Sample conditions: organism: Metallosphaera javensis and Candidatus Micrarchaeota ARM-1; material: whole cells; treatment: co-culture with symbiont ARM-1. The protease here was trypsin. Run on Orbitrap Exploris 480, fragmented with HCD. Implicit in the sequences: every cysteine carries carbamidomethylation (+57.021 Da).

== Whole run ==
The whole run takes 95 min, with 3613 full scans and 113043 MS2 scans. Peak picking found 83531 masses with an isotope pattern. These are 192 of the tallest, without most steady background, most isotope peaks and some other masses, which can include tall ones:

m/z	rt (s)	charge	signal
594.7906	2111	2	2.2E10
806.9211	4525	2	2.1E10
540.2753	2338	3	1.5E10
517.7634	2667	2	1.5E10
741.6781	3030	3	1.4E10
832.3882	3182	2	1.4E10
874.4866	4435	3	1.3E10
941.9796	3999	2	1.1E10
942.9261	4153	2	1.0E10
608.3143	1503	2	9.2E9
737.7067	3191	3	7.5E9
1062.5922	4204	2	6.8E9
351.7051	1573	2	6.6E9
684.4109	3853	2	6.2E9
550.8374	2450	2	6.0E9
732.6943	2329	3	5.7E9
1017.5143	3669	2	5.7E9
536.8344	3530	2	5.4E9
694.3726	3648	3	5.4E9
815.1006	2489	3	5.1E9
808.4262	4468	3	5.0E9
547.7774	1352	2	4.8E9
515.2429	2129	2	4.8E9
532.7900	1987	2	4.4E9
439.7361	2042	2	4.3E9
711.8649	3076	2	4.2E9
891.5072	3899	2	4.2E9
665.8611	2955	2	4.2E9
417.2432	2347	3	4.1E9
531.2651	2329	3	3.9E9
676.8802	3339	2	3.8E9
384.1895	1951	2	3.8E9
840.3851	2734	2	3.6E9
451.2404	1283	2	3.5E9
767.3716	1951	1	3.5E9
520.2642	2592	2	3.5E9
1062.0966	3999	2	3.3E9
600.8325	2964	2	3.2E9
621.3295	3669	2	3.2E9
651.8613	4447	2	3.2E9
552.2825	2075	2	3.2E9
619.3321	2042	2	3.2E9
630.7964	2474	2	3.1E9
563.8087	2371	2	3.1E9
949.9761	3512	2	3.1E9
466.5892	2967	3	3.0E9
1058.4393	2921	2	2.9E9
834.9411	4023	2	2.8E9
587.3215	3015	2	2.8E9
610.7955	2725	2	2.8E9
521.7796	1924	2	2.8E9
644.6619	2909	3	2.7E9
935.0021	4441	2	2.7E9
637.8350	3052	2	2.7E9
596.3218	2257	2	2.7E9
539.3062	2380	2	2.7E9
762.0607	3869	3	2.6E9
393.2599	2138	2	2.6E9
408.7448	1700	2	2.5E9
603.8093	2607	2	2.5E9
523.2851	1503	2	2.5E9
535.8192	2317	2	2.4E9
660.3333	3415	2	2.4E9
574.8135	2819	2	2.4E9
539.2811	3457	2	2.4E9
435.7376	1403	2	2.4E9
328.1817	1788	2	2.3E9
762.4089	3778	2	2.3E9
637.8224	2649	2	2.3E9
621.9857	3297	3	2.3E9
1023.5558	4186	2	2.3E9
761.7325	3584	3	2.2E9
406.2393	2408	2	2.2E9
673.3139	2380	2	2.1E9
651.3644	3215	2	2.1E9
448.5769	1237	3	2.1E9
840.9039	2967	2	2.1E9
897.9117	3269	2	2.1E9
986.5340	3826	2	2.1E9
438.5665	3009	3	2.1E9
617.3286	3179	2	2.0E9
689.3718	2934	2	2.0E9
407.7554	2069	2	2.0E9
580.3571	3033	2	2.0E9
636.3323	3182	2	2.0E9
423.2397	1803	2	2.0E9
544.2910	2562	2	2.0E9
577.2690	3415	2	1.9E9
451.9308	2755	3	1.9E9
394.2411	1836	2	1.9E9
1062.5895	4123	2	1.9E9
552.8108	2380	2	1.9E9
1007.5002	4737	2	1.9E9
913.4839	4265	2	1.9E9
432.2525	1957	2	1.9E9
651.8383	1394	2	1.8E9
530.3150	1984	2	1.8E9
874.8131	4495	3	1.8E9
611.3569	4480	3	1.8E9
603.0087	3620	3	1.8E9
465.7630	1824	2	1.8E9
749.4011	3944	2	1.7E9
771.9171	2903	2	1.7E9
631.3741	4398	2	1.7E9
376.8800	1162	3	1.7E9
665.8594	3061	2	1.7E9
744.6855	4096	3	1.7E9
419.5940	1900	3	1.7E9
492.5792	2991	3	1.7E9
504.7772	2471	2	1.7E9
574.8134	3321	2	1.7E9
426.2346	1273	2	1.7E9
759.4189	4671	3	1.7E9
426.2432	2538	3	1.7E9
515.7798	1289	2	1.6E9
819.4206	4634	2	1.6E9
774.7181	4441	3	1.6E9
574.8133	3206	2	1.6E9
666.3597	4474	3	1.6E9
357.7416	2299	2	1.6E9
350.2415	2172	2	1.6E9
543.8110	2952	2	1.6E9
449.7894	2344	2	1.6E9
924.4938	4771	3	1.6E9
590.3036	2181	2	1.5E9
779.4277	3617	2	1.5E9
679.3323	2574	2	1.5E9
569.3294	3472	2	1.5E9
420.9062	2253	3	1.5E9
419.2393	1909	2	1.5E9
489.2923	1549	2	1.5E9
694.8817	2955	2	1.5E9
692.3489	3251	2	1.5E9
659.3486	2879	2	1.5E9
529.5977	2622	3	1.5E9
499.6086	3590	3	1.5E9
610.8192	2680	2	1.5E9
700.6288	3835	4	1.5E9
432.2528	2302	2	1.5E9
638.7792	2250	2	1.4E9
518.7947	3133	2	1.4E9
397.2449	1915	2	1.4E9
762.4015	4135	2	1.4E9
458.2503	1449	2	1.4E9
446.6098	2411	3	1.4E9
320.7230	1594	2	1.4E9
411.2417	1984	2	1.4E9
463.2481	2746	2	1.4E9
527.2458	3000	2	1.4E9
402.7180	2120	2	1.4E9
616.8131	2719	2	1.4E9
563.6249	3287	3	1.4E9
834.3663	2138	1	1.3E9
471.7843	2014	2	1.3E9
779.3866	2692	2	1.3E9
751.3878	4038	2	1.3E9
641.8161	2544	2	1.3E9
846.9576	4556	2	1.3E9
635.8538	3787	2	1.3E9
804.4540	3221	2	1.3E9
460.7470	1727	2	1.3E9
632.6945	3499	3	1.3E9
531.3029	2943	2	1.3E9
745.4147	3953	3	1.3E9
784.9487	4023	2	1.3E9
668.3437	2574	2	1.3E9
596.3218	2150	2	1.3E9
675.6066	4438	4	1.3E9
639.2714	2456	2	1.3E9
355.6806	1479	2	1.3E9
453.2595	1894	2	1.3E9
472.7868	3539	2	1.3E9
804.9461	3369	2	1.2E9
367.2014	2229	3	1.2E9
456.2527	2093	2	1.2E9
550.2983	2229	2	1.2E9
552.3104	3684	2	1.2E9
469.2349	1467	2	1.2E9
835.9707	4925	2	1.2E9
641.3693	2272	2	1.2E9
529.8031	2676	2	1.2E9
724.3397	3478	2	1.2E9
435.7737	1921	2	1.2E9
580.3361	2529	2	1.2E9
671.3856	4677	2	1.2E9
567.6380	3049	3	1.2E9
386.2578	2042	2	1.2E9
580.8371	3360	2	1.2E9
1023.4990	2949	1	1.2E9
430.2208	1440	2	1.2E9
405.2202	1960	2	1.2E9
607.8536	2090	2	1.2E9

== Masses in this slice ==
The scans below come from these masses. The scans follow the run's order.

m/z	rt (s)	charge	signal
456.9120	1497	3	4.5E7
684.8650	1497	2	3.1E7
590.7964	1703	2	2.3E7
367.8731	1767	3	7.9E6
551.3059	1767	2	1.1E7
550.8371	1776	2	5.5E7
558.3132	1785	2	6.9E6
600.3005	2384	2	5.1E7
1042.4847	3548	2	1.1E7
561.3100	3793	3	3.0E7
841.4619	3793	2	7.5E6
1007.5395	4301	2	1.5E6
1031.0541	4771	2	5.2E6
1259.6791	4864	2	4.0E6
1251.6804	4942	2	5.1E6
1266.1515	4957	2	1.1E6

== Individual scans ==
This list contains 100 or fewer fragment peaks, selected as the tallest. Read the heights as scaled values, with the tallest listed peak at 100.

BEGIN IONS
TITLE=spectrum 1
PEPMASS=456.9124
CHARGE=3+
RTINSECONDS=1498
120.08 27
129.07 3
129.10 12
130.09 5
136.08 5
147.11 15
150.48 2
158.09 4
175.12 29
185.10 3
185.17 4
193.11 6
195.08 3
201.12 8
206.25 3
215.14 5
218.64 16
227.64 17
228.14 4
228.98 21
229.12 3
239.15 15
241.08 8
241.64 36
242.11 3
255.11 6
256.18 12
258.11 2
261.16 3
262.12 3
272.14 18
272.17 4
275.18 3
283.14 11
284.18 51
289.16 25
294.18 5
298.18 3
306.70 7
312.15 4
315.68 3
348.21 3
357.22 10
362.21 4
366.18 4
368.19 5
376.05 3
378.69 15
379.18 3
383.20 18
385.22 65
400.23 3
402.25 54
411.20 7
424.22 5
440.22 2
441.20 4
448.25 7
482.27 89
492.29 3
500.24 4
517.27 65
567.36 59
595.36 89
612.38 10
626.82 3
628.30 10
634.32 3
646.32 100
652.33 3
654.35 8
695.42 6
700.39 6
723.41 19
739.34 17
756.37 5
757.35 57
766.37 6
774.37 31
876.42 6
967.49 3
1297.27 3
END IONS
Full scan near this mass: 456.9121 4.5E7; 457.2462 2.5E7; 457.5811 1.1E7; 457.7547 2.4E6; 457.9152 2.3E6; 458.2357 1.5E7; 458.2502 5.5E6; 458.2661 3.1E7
Candidate sequences:
1. VREPLQEDINR (confidence 0.99)
Fragment annotation:
646.32,y5
482.27,b4
595.36,b5
517.27,y4
385.22,b3
567.36,a5
757.35,y6-NH3
402.25,y3
241.64,b4²⁺
774.37,y6
175.12,y1
120.08,b2-NH3²⁺
289.16,y2
723.41,b6
272.14,y2-NH3
383.20,internal REP
239.15,b2-NH3
378.69,y6-H2O²⁺
256.18,b2
357.22,a3
628.30,y5-H2O
201.12,internal DI-CO
695.42,a6
193.11,b3²⁺
368.19,b3-NH3
756.37,y6-H2O
362.21,b6²⁺
158.09,y1-NH3
500.24,y4-NH3
229.12,internal DI
626.82,y10-NH3²⁺
298.18,b5²⁺
258.11,internal QE

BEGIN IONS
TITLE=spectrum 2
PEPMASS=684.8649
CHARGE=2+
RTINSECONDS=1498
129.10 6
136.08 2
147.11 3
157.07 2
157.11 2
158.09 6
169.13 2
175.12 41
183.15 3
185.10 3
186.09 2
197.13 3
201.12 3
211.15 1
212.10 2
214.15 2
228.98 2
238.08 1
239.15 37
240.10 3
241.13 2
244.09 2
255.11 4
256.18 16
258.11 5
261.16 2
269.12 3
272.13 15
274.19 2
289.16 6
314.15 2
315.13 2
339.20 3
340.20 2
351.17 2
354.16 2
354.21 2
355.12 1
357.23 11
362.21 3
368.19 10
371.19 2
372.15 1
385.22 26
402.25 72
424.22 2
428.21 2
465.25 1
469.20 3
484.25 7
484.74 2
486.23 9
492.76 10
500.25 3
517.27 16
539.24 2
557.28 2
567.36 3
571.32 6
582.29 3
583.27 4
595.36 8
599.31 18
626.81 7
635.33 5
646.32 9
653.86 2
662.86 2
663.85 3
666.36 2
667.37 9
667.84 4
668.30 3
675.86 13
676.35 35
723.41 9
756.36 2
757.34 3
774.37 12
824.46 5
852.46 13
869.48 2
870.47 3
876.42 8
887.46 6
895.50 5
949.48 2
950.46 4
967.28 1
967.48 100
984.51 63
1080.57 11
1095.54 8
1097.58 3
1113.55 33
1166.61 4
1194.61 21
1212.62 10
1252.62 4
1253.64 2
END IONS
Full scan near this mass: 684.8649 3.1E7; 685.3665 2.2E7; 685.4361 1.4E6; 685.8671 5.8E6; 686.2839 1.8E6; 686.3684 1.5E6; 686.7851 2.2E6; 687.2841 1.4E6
The same neutral mass as scan 1, in a different charge state and at about the same time. The peaks in common include scan 1's b6, b6²⁺, y1, y2, y3, y4, y5 and y6.
Candidate sequences:
1. VREPLQEDINR (confidence 0.99)
Fragment annotation:
967.48,b8
402.25,y3
984.51,y8
175.12,y1
239.15,b2-NH3
676.35,prec-NH3²⁺
1113.55,y9
385.22,b3
1194.61,b10
256.18,b2
517.27,y4
272.13,y2-NH3
852.46,b7
675.86,prec-H2O²⁺
774.37,y6
1080.57,b9
357.23,a3
368.19,b3-NH3
492.76,y8²⁺
646.32,y5
723.41,b6
1095.54,y9-H2O
595.36,b5
626.81,y10-NH3²⁺
484.25,b8²⁺
887.46,y7
289.16,y2
158.09,y1-NH3
635.33,y10²⁺
824.46,a7
258.11,internal QE
1252.62,y10-NH3
950.46,b8-NH3
1166.61,a10
583.27,internal PLQED
240.10,internal QE-H2O
362.21,b6²⁺
500.25,y4-NH3
183.15,internal PL-CO
757.34,y6-NH3
339.20,internal PLQ
567.36,a5
157.11,y1-H2O
557.28,y9²⁺
371.19,internal LQE
949.48,b8-H2O
756.36,y6-H2O
211.15,internal PL

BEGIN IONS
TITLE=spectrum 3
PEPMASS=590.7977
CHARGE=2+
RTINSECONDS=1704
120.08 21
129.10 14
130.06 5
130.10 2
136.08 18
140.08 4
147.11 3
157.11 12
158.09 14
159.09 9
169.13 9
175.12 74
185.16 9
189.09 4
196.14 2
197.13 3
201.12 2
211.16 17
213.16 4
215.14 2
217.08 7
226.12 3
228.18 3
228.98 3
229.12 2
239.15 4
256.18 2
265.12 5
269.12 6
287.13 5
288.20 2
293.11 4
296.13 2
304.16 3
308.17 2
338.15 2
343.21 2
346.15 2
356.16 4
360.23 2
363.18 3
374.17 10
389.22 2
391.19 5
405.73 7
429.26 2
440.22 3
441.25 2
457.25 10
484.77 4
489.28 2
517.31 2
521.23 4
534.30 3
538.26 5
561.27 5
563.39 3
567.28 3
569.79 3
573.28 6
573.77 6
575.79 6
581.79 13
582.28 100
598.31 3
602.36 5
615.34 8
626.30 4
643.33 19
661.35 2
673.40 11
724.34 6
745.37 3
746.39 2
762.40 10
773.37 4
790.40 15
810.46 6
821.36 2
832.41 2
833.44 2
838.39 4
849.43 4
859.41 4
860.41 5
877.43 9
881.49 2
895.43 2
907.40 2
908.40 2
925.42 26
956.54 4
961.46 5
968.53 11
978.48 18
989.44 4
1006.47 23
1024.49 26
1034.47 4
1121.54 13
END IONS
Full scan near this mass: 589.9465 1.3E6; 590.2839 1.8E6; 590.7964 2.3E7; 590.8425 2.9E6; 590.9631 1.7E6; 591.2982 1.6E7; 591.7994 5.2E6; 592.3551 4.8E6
Candidate sequences:
1. RVSNWFSER (confidence 0.99)
Fragment annotation:
582.28,prec-NH3²⁺
175.12,y1
1024.49,y8
925.42,y7
1006.47,b8
120.08,Imm-F
643.33,b5
978.48,a8
790.40,b6
158.09,y1-NH3
581.79,prec-H2O²⁺
157.11,y1-H2O
762.40,a6
374.17,y3-NH3
457.25,b4
877.43,b7
159.09,Imm-W
615.34,a5
217.08,internal SE
724.34,y5
287.13,y2-NH3
860.41,b7-NH3
391.19,y3
538.26,y4
626.30,b5-NH3
239.15,b2-NH3
189.09,internal SE-CO
989.44,b8-NH3
773.37,b6-NH3
849.43,a7
838.39,y6
521.23,y4-NH3
859.41,b7-H2O
228.18,a2
440.22,b4-NH3
304.16,y2
256.18,b2
821.36,y6-NH3
343.21,b3
429.26,a4
907.40,y7-H2O
Likely co-fragmented peptide: IVSAHALLNSR, 2+, precursor 590.84. Ions: b2 213.16, y4 489.28, y5 602.36, y6 673.40, y7 810.46, y9 968.53

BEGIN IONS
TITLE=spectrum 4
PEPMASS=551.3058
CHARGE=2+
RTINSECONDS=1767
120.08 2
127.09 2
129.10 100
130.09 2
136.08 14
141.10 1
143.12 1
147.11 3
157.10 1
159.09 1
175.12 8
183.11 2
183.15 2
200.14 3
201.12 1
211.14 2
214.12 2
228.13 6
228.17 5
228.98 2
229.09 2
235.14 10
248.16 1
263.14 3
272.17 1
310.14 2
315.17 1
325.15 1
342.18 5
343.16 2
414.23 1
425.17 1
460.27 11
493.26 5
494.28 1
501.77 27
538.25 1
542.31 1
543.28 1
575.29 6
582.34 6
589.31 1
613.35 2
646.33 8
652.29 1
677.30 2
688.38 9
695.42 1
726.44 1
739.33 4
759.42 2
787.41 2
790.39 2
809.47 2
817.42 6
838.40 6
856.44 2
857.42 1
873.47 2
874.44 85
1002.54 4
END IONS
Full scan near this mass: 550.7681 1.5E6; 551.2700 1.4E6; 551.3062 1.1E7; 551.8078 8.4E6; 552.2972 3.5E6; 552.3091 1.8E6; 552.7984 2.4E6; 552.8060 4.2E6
Candidate sequences:
1. VKGEIDWVR (confidence 0.99)
Fragment annotation:
874.44,y7
501.77,y8²⁺
460.27,y3
688.38,y5
175.12,y1
575.29,y4
817.42,y6
493.26,y8-NH3²⁺
228.17,b2
1002.54,y8
211.14,b2-NH3
856.44,y7-H2O
315.17,internal KGE
857.42,y7-NH3
414.23,b4
159.09,Imm-W

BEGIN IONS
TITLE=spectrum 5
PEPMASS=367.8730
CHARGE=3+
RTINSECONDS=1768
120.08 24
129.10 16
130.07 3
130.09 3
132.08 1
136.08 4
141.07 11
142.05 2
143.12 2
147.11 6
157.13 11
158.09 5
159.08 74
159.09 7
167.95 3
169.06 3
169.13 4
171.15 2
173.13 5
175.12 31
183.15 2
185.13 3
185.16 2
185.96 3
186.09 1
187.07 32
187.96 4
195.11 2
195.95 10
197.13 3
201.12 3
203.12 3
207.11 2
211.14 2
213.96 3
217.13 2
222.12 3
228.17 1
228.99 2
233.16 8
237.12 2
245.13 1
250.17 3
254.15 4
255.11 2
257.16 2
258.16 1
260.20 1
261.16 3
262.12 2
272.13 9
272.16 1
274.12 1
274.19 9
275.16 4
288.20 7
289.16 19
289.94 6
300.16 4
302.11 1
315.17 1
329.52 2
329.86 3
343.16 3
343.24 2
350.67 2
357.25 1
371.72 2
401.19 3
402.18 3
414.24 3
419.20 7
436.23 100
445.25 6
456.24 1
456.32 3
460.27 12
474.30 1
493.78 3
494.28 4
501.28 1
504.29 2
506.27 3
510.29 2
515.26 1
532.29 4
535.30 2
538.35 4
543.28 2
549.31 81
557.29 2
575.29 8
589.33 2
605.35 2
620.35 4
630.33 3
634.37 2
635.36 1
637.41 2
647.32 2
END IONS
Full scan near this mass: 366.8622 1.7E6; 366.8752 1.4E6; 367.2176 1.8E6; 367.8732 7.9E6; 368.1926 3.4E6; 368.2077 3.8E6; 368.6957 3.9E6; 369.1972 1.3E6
The same neutral mass as scan 4, at another charge and at about the same time. Shared peaks include scan 4's b2, b4, y1, y3 and y4.
Candidate sequences:
1. VKGEIDWVR (confidence 0.90)
Fragment annotation:
175.12,y1
460.27,y3
274.19,y2
575.29,y4
159.09,Imm-W
158.09,y1-NH3
222.12,y3-NH3²⁺
414.24,b4
257.16,y2-NH3
510.29,b5-NH3
211.14,b2-NH3
228.17,b2

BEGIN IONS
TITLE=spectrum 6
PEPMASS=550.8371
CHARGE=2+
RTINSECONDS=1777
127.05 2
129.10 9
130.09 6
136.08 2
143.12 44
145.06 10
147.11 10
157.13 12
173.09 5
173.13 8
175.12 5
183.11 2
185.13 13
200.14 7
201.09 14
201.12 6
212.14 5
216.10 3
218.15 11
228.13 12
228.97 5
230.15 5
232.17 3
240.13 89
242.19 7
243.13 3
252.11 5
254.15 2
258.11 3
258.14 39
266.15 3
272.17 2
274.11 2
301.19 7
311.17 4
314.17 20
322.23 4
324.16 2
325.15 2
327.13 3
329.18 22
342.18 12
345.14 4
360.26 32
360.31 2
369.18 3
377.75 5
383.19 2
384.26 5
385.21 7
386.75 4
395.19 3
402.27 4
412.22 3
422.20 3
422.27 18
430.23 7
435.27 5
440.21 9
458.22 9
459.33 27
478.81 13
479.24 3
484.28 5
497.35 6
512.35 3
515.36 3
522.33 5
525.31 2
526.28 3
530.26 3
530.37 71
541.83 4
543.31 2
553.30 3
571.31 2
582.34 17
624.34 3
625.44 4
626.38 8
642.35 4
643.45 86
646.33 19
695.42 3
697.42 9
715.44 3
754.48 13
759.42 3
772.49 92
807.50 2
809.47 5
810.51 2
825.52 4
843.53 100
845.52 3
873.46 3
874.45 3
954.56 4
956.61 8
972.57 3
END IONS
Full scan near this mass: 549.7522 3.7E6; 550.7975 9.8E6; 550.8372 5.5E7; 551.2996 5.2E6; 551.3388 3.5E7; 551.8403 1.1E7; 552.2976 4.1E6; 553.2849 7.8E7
Candidate sequences: no confident match

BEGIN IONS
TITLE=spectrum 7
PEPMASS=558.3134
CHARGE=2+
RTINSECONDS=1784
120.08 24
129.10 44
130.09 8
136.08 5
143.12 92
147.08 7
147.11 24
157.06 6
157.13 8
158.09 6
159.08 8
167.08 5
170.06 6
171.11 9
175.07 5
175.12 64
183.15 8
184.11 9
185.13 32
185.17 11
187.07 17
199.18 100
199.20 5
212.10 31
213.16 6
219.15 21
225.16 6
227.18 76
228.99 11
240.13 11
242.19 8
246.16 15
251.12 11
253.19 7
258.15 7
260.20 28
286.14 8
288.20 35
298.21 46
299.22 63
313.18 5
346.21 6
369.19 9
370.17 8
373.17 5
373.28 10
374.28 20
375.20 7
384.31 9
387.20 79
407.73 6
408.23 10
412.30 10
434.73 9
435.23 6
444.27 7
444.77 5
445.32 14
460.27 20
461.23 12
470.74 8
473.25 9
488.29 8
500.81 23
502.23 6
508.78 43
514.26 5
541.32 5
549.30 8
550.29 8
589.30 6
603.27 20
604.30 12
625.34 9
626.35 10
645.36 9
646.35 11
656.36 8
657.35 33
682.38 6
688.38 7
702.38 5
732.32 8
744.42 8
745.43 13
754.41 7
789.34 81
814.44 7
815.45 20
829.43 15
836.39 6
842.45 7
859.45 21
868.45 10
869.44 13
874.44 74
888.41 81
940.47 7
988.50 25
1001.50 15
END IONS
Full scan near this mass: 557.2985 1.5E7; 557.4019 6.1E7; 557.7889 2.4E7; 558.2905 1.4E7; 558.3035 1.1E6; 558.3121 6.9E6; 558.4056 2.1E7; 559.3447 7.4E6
Candidate sequences:
1. VK[Methyl]GEIDWVR (confidence 0.40)
Fragment annotation:
874.44,y7
175.12,y1
508.78,y8²⁺
460.27,y3
656.36,b6
242.19,b2
814.44,a7
842.45,b7
688.38,y5
158.09,y1-NH3
225.16,b2-NH3

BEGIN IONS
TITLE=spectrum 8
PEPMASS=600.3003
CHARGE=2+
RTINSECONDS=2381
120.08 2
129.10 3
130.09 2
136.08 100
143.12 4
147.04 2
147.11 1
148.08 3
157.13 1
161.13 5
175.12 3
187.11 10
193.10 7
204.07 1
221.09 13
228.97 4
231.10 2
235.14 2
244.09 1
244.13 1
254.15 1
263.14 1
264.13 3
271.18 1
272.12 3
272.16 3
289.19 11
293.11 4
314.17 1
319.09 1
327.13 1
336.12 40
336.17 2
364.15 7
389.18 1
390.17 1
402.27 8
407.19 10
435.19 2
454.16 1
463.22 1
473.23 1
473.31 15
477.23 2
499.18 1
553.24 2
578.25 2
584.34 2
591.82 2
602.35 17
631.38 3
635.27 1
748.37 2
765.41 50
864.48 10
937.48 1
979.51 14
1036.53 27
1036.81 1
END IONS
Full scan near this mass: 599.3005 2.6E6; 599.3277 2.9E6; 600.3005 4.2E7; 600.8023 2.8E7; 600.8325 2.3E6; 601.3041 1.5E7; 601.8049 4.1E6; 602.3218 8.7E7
Candidate sequences: no reliable match

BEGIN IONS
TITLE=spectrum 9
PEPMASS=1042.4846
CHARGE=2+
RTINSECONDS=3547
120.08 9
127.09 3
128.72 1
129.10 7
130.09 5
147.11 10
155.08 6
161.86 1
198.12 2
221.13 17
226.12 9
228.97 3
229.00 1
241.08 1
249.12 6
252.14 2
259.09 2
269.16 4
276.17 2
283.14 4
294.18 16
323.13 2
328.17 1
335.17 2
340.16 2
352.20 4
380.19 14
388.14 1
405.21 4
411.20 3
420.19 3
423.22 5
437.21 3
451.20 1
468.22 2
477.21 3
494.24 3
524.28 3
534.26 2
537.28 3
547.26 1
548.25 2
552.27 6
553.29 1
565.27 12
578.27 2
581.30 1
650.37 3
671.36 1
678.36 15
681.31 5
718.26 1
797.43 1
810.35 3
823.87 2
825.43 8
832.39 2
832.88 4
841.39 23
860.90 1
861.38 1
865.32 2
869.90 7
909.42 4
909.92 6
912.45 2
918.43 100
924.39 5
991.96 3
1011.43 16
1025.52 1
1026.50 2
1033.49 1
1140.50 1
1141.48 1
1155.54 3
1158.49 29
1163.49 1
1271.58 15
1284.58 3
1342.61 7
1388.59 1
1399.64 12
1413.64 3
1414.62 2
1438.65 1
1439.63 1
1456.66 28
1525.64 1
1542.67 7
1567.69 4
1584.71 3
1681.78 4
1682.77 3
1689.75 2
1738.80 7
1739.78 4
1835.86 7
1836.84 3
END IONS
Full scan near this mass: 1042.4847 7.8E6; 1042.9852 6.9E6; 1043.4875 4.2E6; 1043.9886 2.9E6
Candidate sequences:
1. TFPGPQGGAIFSNEEEEFK (confidence 0.99)
Fragment annotation:
918.43,y17²⁺
1158.49,y9
1456.66,y13
841.39,y15²⁺
221.13,a2
294.18,y2
1011.43,y8
1271.58,y10
380.19,internal PGPQ
1399.64,y12
147.11,y1
226.12,internal PQ
120.08,Imm-F
1738.80,y16
869.90,y16²⁺
1342.61,y11
1835.86,y17
129.10,y1-H2O
552.27,y4
909.92,y17-NH3²⁺
155.08,internal PG
249.12,b2
423.22,y3
681.31,y5
924.39,y7
130.09,y1-NH3
1681.78,y15
405.21,y3-H2O
909.42,y17-H2O²⁺
832.88,y15-NH3²⁺
1567.69,y14-NH3
283.14,internal GPQ
810.35,y6
991.96,y18²⁺
127.09,internal PG-CO
1584.71,y14
437.21,internal PGPQG
411.20,internal PQGGA
524.28,internal PQGGAI
494.24,internal PGPQGG
259.09,internal EE
198.12,internal PQ-CO
340.16,internal GPQG
276.17,y2-H2O
252.14,internal PGP
534.26,y4-H2O
832.39,y15-H2O²⁺
1439.63,y13-NH3
1438.65,y13-H2O
388.14,internal EEE
861.38,y16-NH3²⁺
328.17,b3-H2O
1033.49,prec-H2O²⁺
860.90,y16-H2O²⁺
241.08,internal EE-H2O

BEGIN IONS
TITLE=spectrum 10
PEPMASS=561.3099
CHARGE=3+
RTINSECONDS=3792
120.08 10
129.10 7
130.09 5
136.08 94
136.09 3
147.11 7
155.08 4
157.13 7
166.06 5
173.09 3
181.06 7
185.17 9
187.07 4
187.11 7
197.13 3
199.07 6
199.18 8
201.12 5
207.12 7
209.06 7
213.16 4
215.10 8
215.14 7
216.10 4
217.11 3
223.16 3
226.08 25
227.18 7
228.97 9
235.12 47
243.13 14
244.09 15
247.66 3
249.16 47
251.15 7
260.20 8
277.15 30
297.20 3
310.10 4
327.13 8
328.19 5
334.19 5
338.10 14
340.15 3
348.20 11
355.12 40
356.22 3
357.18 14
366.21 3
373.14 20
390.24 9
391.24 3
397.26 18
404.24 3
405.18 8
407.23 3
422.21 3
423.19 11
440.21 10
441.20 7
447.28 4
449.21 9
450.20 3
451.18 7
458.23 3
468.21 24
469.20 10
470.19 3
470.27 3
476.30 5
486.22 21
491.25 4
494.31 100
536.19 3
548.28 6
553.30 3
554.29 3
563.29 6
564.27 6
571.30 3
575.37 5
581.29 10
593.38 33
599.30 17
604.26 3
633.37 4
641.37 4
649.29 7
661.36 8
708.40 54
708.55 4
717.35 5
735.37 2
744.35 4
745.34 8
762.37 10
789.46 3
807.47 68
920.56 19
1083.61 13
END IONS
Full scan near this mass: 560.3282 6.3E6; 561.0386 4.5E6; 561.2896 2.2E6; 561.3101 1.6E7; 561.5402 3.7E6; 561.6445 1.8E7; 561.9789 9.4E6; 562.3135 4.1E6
Candidate sequences:
1. ENELIYIVDVPHLK (confidence 0.99)
Fragment annotation:
494.31,y4
136.08,Imm-Y
807.47,y7
708.40,y6
235.12,internal PH
249.16,internal IY-CO
355.12,b3-H2O
593.38,y5
277.15,internal IY
226.08,b2-H2O
468.21,b4-H2O
486.22,b4
373.14,b3
920.56,y8
397.26,y3
599.30,b5
244.09,b2
357.18,internal NEL
243.13,internal EL
1083.61,y9
348.20,internal PHL
762.37,b6
581.29,b5-H2O
185.17,internal IV-CO
449.21,internal DVPH
390.24,internal LIY
260.20,y2
199.18,internal LI-CO
745.34,b6-NH3
215.10,internal VD
147.11,y1
129.10,y1-H2O
251.15,internal HL
187.11,internal VD-CO
215.14,internal EL-CO
207.12,internal PH-CO
227.18,internal LI
130.09,y1-NH3
476.30,y4-H2O
328.19,internal IVD
334.19,internal VPH
744.35,b6-H2O
213.16,internal IV
491.25,internal YIVD
216.10,a2
247.66,y4²⁺
404.24,y7²⁺
356.22,internal ELI
297.20,y5²⁺
197.13,internal VP
458.23,a4
223.16,internal HL-CO
789.46,y7-H2O

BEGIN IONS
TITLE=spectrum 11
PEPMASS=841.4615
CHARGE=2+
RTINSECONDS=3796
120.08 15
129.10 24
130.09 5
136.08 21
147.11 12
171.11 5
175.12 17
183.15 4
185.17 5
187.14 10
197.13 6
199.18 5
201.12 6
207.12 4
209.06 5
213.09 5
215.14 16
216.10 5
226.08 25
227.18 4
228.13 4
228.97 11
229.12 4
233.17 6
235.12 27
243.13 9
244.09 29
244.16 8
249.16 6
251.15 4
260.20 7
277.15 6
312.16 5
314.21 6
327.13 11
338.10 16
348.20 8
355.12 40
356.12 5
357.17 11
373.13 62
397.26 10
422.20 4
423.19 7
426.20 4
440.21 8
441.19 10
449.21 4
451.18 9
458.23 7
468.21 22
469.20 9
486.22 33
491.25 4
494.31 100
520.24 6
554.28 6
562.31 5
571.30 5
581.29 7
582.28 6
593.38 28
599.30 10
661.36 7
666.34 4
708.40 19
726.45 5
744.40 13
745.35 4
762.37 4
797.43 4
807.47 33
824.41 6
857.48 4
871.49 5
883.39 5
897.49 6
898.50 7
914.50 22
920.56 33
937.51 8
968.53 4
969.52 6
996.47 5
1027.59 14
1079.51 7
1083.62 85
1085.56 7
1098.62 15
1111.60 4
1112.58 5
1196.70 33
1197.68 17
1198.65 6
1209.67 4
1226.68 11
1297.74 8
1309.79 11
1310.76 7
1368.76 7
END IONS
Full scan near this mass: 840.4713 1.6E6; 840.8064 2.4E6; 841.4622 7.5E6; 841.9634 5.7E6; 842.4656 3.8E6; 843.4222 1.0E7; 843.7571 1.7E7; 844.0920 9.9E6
Same neutral mass as scan 10, in a different charge state and at about the same time. Recurring here: that scan's y2, y3, y4, y5, y6, y7, y8 and y9.
Candidate sequences:
1. ENELIYIVDVPHLK (confidence 0.99)
Fragment annotation:
494.31,y4
1083.62,y9
373.13,b3
355.12,b3-H2O
486.22,b4
920.56,y8
1196.70,y10
807.47,y7
244.09,b2
593.38,y5
235.12,internal PH
226.08,b2-H2O
129.10,y1-H2O
468.21,b4-H2O
136.08,Imm-Y
708.40,y6
215.14,internal EL-CO
147.11,y1
357.17,internal NEL
1309.79,y11
599.30,b5
397.26,y3
243.13,internal EL
469.20,b4-NH3
348.20,internal PHL
458.23,a4
260.20,y2
581.29,b5-H2O
277.15,internal IY
249.16,internal IY-CO
582.28,b5-NH3
197.13,internal VP
130.09,y1-NH3
199.18,internal LI-CO
216.10,a2
312.16,internal DVP
227.18,internal LI
251.15,internal HL
762.37,b6
207.12,internal PH-CO
449.21,internal DVPH

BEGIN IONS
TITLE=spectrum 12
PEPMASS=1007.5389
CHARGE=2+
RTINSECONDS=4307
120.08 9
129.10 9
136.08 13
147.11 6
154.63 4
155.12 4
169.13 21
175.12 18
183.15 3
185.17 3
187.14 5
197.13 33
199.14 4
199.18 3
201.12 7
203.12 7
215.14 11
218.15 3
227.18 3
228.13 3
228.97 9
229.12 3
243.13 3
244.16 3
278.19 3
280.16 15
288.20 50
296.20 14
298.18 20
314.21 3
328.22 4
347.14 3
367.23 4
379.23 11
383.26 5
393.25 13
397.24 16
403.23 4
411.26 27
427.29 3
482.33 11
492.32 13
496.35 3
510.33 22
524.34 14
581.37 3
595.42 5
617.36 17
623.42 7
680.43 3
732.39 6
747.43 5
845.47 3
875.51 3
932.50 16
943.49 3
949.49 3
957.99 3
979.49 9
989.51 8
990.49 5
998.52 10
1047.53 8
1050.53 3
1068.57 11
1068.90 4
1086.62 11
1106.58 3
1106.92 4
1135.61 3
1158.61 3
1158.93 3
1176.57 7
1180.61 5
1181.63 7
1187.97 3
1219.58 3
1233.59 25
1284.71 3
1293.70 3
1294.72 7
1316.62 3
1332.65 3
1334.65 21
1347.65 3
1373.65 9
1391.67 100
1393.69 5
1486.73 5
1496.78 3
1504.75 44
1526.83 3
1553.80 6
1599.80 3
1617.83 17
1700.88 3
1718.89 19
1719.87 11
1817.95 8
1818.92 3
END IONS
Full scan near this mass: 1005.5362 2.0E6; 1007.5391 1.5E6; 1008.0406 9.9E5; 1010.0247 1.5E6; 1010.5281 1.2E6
Candidate sequences: not identified

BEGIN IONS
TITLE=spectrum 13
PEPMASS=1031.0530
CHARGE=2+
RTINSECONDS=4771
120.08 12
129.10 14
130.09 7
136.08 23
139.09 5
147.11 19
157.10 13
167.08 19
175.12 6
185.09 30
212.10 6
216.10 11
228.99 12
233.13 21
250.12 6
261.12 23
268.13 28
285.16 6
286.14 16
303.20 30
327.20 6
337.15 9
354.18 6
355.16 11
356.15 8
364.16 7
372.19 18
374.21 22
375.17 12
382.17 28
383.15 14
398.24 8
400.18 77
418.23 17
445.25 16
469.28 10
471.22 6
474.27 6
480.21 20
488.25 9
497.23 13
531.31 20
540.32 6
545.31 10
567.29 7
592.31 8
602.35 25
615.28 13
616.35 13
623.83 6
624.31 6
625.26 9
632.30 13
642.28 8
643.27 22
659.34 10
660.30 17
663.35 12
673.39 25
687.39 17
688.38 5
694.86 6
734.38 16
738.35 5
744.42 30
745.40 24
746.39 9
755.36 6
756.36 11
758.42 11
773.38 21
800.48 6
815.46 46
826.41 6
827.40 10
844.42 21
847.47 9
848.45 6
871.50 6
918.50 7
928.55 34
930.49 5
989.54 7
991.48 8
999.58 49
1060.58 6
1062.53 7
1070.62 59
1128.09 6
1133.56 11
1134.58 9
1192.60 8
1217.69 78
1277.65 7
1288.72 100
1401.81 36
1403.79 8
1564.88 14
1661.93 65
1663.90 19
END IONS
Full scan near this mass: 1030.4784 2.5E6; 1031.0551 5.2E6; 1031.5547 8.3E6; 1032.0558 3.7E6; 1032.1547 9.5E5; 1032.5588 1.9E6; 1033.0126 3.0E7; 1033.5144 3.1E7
Candidate sequences:
1. PSTNPYLAFAAIAAAALDGVK (confidence 0.99)
Fragment annotation:
1288.72,y14
1217.69,y13
400.18,b4
1661.93,y17
1070.62,y12
999.58,y11
815.46,y9
1401.81,y15
928.55,y10
744.42,y8
303.20,y3
185.09,b2
382.17,b4-H2O
268.13,b3-H2O
602.35,y6
673.39,y7
261.12,internal PY
136.08,Imm-Y
374.21,internal PYL
643.27,b6-NH3
233.13,internal PY-CO
844.42,b8
773.38,b7
480.21,b5-NH3
531.31,y5
167.08,b2-H2O
147.11,y1
372.19,a4
418.23,y4
660.30,b6
286.14,b3
445.25,internal PYLA
129.10,y1-H2O
383.15,b4-NH3
1564.88,y16
497.23,b5
632.30,a6
157.10,a2
120.08,Imm-F
663.35,internal PYLAFA
375.17,internal NPY
216.10,internal TN
756.36,b7-NH3
1133.56,b11
827.40,b8-NH3
488.25,internal NPYL
642.28,b6-H2O
991.48,b9
592.31,internal PYLAF
1062.53,b10
130.09,y1-NH3
212.10,internal NP
285.16,internal AAAA
327.20,internal AAIA
826.41,b8-H2O
930.49,y19-NH3²⁺

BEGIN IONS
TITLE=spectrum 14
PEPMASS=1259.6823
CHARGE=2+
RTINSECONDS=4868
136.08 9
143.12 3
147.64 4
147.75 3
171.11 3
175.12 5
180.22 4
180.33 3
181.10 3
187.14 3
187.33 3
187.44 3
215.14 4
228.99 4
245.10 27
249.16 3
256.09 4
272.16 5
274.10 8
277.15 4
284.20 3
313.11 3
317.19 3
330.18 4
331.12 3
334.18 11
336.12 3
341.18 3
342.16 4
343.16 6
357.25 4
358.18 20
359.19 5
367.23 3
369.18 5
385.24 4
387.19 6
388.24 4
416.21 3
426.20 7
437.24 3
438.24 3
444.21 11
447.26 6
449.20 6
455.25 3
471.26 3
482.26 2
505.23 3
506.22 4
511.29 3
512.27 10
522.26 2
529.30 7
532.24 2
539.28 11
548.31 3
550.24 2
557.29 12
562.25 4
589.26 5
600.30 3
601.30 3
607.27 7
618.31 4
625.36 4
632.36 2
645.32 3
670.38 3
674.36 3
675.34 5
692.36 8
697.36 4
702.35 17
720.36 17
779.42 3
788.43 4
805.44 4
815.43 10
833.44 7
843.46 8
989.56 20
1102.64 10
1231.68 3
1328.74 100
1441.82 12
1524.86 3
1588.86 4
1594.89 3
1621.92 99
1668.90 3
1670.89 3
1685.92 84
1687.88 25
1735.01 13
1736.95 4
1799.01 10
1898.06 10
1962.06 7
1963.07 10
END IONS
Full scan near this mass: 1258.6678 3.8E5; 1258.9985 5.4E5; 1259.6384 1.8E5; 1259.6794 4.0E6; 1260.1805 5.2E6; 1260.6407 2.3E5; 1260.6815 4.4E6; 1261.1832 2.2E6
Candidate sequences:
1. GDTIGIYLPM[Oxidation]IPELPIFMLAAAR (confidence 0.90)
Fragment annotation:
1328.74,y12
1621.92,y15-CH4SO
1685.92,y15
245.10,internal PM[Oxidation]
358.18,internal LPM[Oxidation]
989.56,y9
720.36,b7
702.35,b7-H2O
1735.01,y16-CH4SO
557.29,b6
1441.82,y13
444.21,b5
334.18,internal GIY
539.28,b6-H2O
1799.01,y16
1102.64,y10
1898.06,y17-CH4SO
1963.07,y17 iso1
815.43,b8-H2O
136.08,Imm-Y
843.46,y15²⁺
692.36,a7
274.10,b3
426.20,b5-H2O
529.30,a6
833.44,b8
1962.06,y17
387.19,b4
447.26,internal IGIY
272.16,internal TIG
369.18,b4-H2O
175.12,y1
805.44,a8
697.36,internal PM[Oxidation]IPEL
277.15,internal IY
385.24,internal TIGI
1588.86,y14
215.14,internal TI
256.09,b3-H2O
187.14,internal TI-CO
416.21,a5
471.26,internal LPM[Oxidation]I
249.16,internal IY-CO
1668.90,y15-NH3
779.42,y7
1231.68,y11
1524.86,y14-CH4SO
143.12,internal IG-CO
284.20,internal IGI
437.24,internal PELP
171.11,internal IG
632.36,y6

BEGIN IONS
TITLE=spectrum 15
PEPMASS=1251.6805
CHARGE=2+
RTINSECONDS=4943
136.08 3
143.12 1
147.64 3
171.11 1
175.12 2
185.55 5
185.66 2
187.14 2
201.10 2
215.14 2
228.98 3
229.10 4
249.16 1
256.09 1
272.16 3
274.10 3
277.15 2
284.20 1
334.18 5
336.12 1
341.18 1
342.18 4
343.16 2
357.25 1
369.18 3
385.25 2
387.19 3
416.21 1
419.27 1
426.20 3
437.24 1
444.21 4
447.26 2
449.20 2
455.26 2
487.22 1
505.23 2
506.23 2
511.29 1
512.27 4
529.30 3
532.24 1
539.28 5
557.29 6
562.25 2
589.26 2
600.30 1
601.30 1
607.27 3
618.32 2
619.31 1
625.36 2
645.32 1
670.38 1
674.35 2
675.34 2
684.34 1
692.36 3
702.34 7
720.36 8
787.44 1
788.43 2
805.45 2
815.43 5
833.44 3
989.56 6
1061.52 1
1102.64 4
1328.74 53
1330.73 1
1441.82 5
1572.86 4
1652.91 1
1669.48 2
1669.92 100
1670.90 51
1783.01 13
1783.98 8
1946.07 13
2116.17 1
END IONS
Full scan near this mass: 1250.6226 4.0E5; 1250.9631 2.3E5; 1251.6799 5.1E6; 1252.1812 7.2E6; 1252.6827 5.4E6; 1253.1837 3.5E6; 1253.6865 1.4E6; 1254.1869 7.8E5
Relative to scan 14, this peptide measures about 16.00 Da lighter. Recurring here: that scan's b6, b7, b8, y1, y9, y10, y12 and y13. Shifted by that mass: scan 14's y14 to 1572.86, y15 to 1669.92, y16 to 1783.01, y17 to 1946.07.
Candidate sequences:
1. GDTIGIYLPMIPELPIFMLAAAR (confidence 0.99)
Fragment annotation:
1669.92,y15
1328.74,y12
1783.01,y16
1946.07,y17
720.36,b7
702.34,b7-H2O
989.56,y9
557.29,b6
1441.82,y13
334.18,internal GIY
539.28,b6-H2O
815.43,b8-H2O
229.10,internal PM
444.21,b5
1102.64,y10
342.18,internal LPM
1572.86,y14
136.08,Imm-Y
692.36,a7
833.44,b8
426.20,b5-H2O
529.30,a6
369.18,b4-H2O
387.19,b4
274.10,b3
272.16,internal TIG
447.26,internal IGIY
277.15,internal IY
805.45,a8
175.12,y1
215.14,internal TI
201.10,internal PM-CO
187.14,internal TI-CO
385.25,internal TIGI
249.16,internal IY-CO
256.09,b3-H2O
2116.17,y19
171.11,internal IG
1061.52,b10
416.21,a5
143.12,internal IG-CO
284.20,internal IGI
437.24,internal PELP

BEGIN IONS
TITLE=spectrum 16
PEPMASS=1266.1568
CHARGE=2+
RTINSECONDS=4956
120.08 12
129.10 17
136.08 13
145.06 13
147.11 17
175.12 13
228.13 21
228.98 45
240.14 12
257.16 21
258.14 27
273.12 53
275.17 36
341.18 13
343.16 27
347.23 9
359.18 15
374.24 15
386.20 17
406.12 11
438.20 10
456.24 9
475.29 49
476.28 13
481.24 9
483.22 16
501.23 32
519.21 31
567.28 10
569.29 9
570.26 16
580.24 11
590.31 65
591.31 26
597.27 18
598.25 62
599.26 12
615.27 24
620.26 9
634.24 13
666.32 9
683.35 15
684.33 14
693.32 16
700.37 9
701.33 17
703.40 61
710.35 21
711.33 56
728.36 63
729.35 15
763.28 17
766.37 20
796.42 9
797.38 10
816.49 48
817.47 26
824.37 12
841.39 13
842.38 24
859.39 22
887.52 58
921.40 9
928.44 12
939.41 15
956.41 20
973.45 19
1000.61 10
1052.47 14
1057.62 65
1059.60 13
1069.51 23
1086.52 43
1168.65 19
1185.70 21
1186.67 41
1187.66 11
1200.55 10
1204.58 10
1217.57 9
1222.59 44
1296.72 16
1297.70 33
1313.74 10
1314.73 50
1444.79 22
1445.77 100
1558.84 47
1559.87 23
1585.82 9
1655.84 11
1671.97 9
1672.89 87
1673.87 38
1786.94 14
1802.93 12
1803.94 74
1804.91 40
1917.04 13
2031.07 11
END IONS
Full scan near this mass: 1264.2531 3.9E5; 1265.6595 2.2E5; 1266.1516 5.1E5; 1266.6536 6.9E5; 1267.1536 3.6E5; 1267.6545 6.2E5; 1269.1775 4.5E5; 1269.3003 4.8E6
Candidate sequences: unassigned
Several fragments fit a peptide of similar m/z: SGQLDNLMNLMQQGLALLDTVQK, 2+, precursor 1265.65. Ions: b2 145.06, y1 147.11, b3 273.12, y2 275.17, y3 374.24, b4 386.20, y4 475.29, b5 501.23, y5 590.31, b6 615.27, y6 703.40, b7 728.36, y7 816.49, b8 859.39, y8 887.52, b9 973.45, y10 1057.62, b10 1086.52, b11 1217.57, y12 1313.74, y13 1444.79

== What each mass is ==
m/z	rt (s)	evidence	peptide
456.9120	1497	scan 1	VREPLQEDINR
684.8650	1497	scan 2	VREPLQEDINR
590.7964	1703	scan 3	RVSNWFSER
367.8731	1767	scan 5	VKGEIDWVR
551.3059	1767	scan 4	VKGEIDWVR
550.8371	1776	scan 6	unassigned
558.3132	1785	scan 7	VK[Methyl]GEIDWVR (only a guess)
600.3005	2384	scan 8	unassigned
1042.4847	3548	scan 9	TFPGPQGGAIFSNEEEEFK
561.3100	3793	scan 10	ENELIYIVDVPHLK
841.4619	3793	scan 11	ENELIYIVDVPHLK
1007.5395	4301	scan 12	unassigned
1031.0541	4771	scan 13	PSTNPYLAFAAIAAAALDGVK
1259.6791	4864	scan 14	GDTIGIYLPM[Oxidation]IPELPIFMLAAAR
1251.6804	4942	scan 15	GDTIGIYLPMIPELPIFMLAAAR
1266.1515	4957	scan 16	unassigned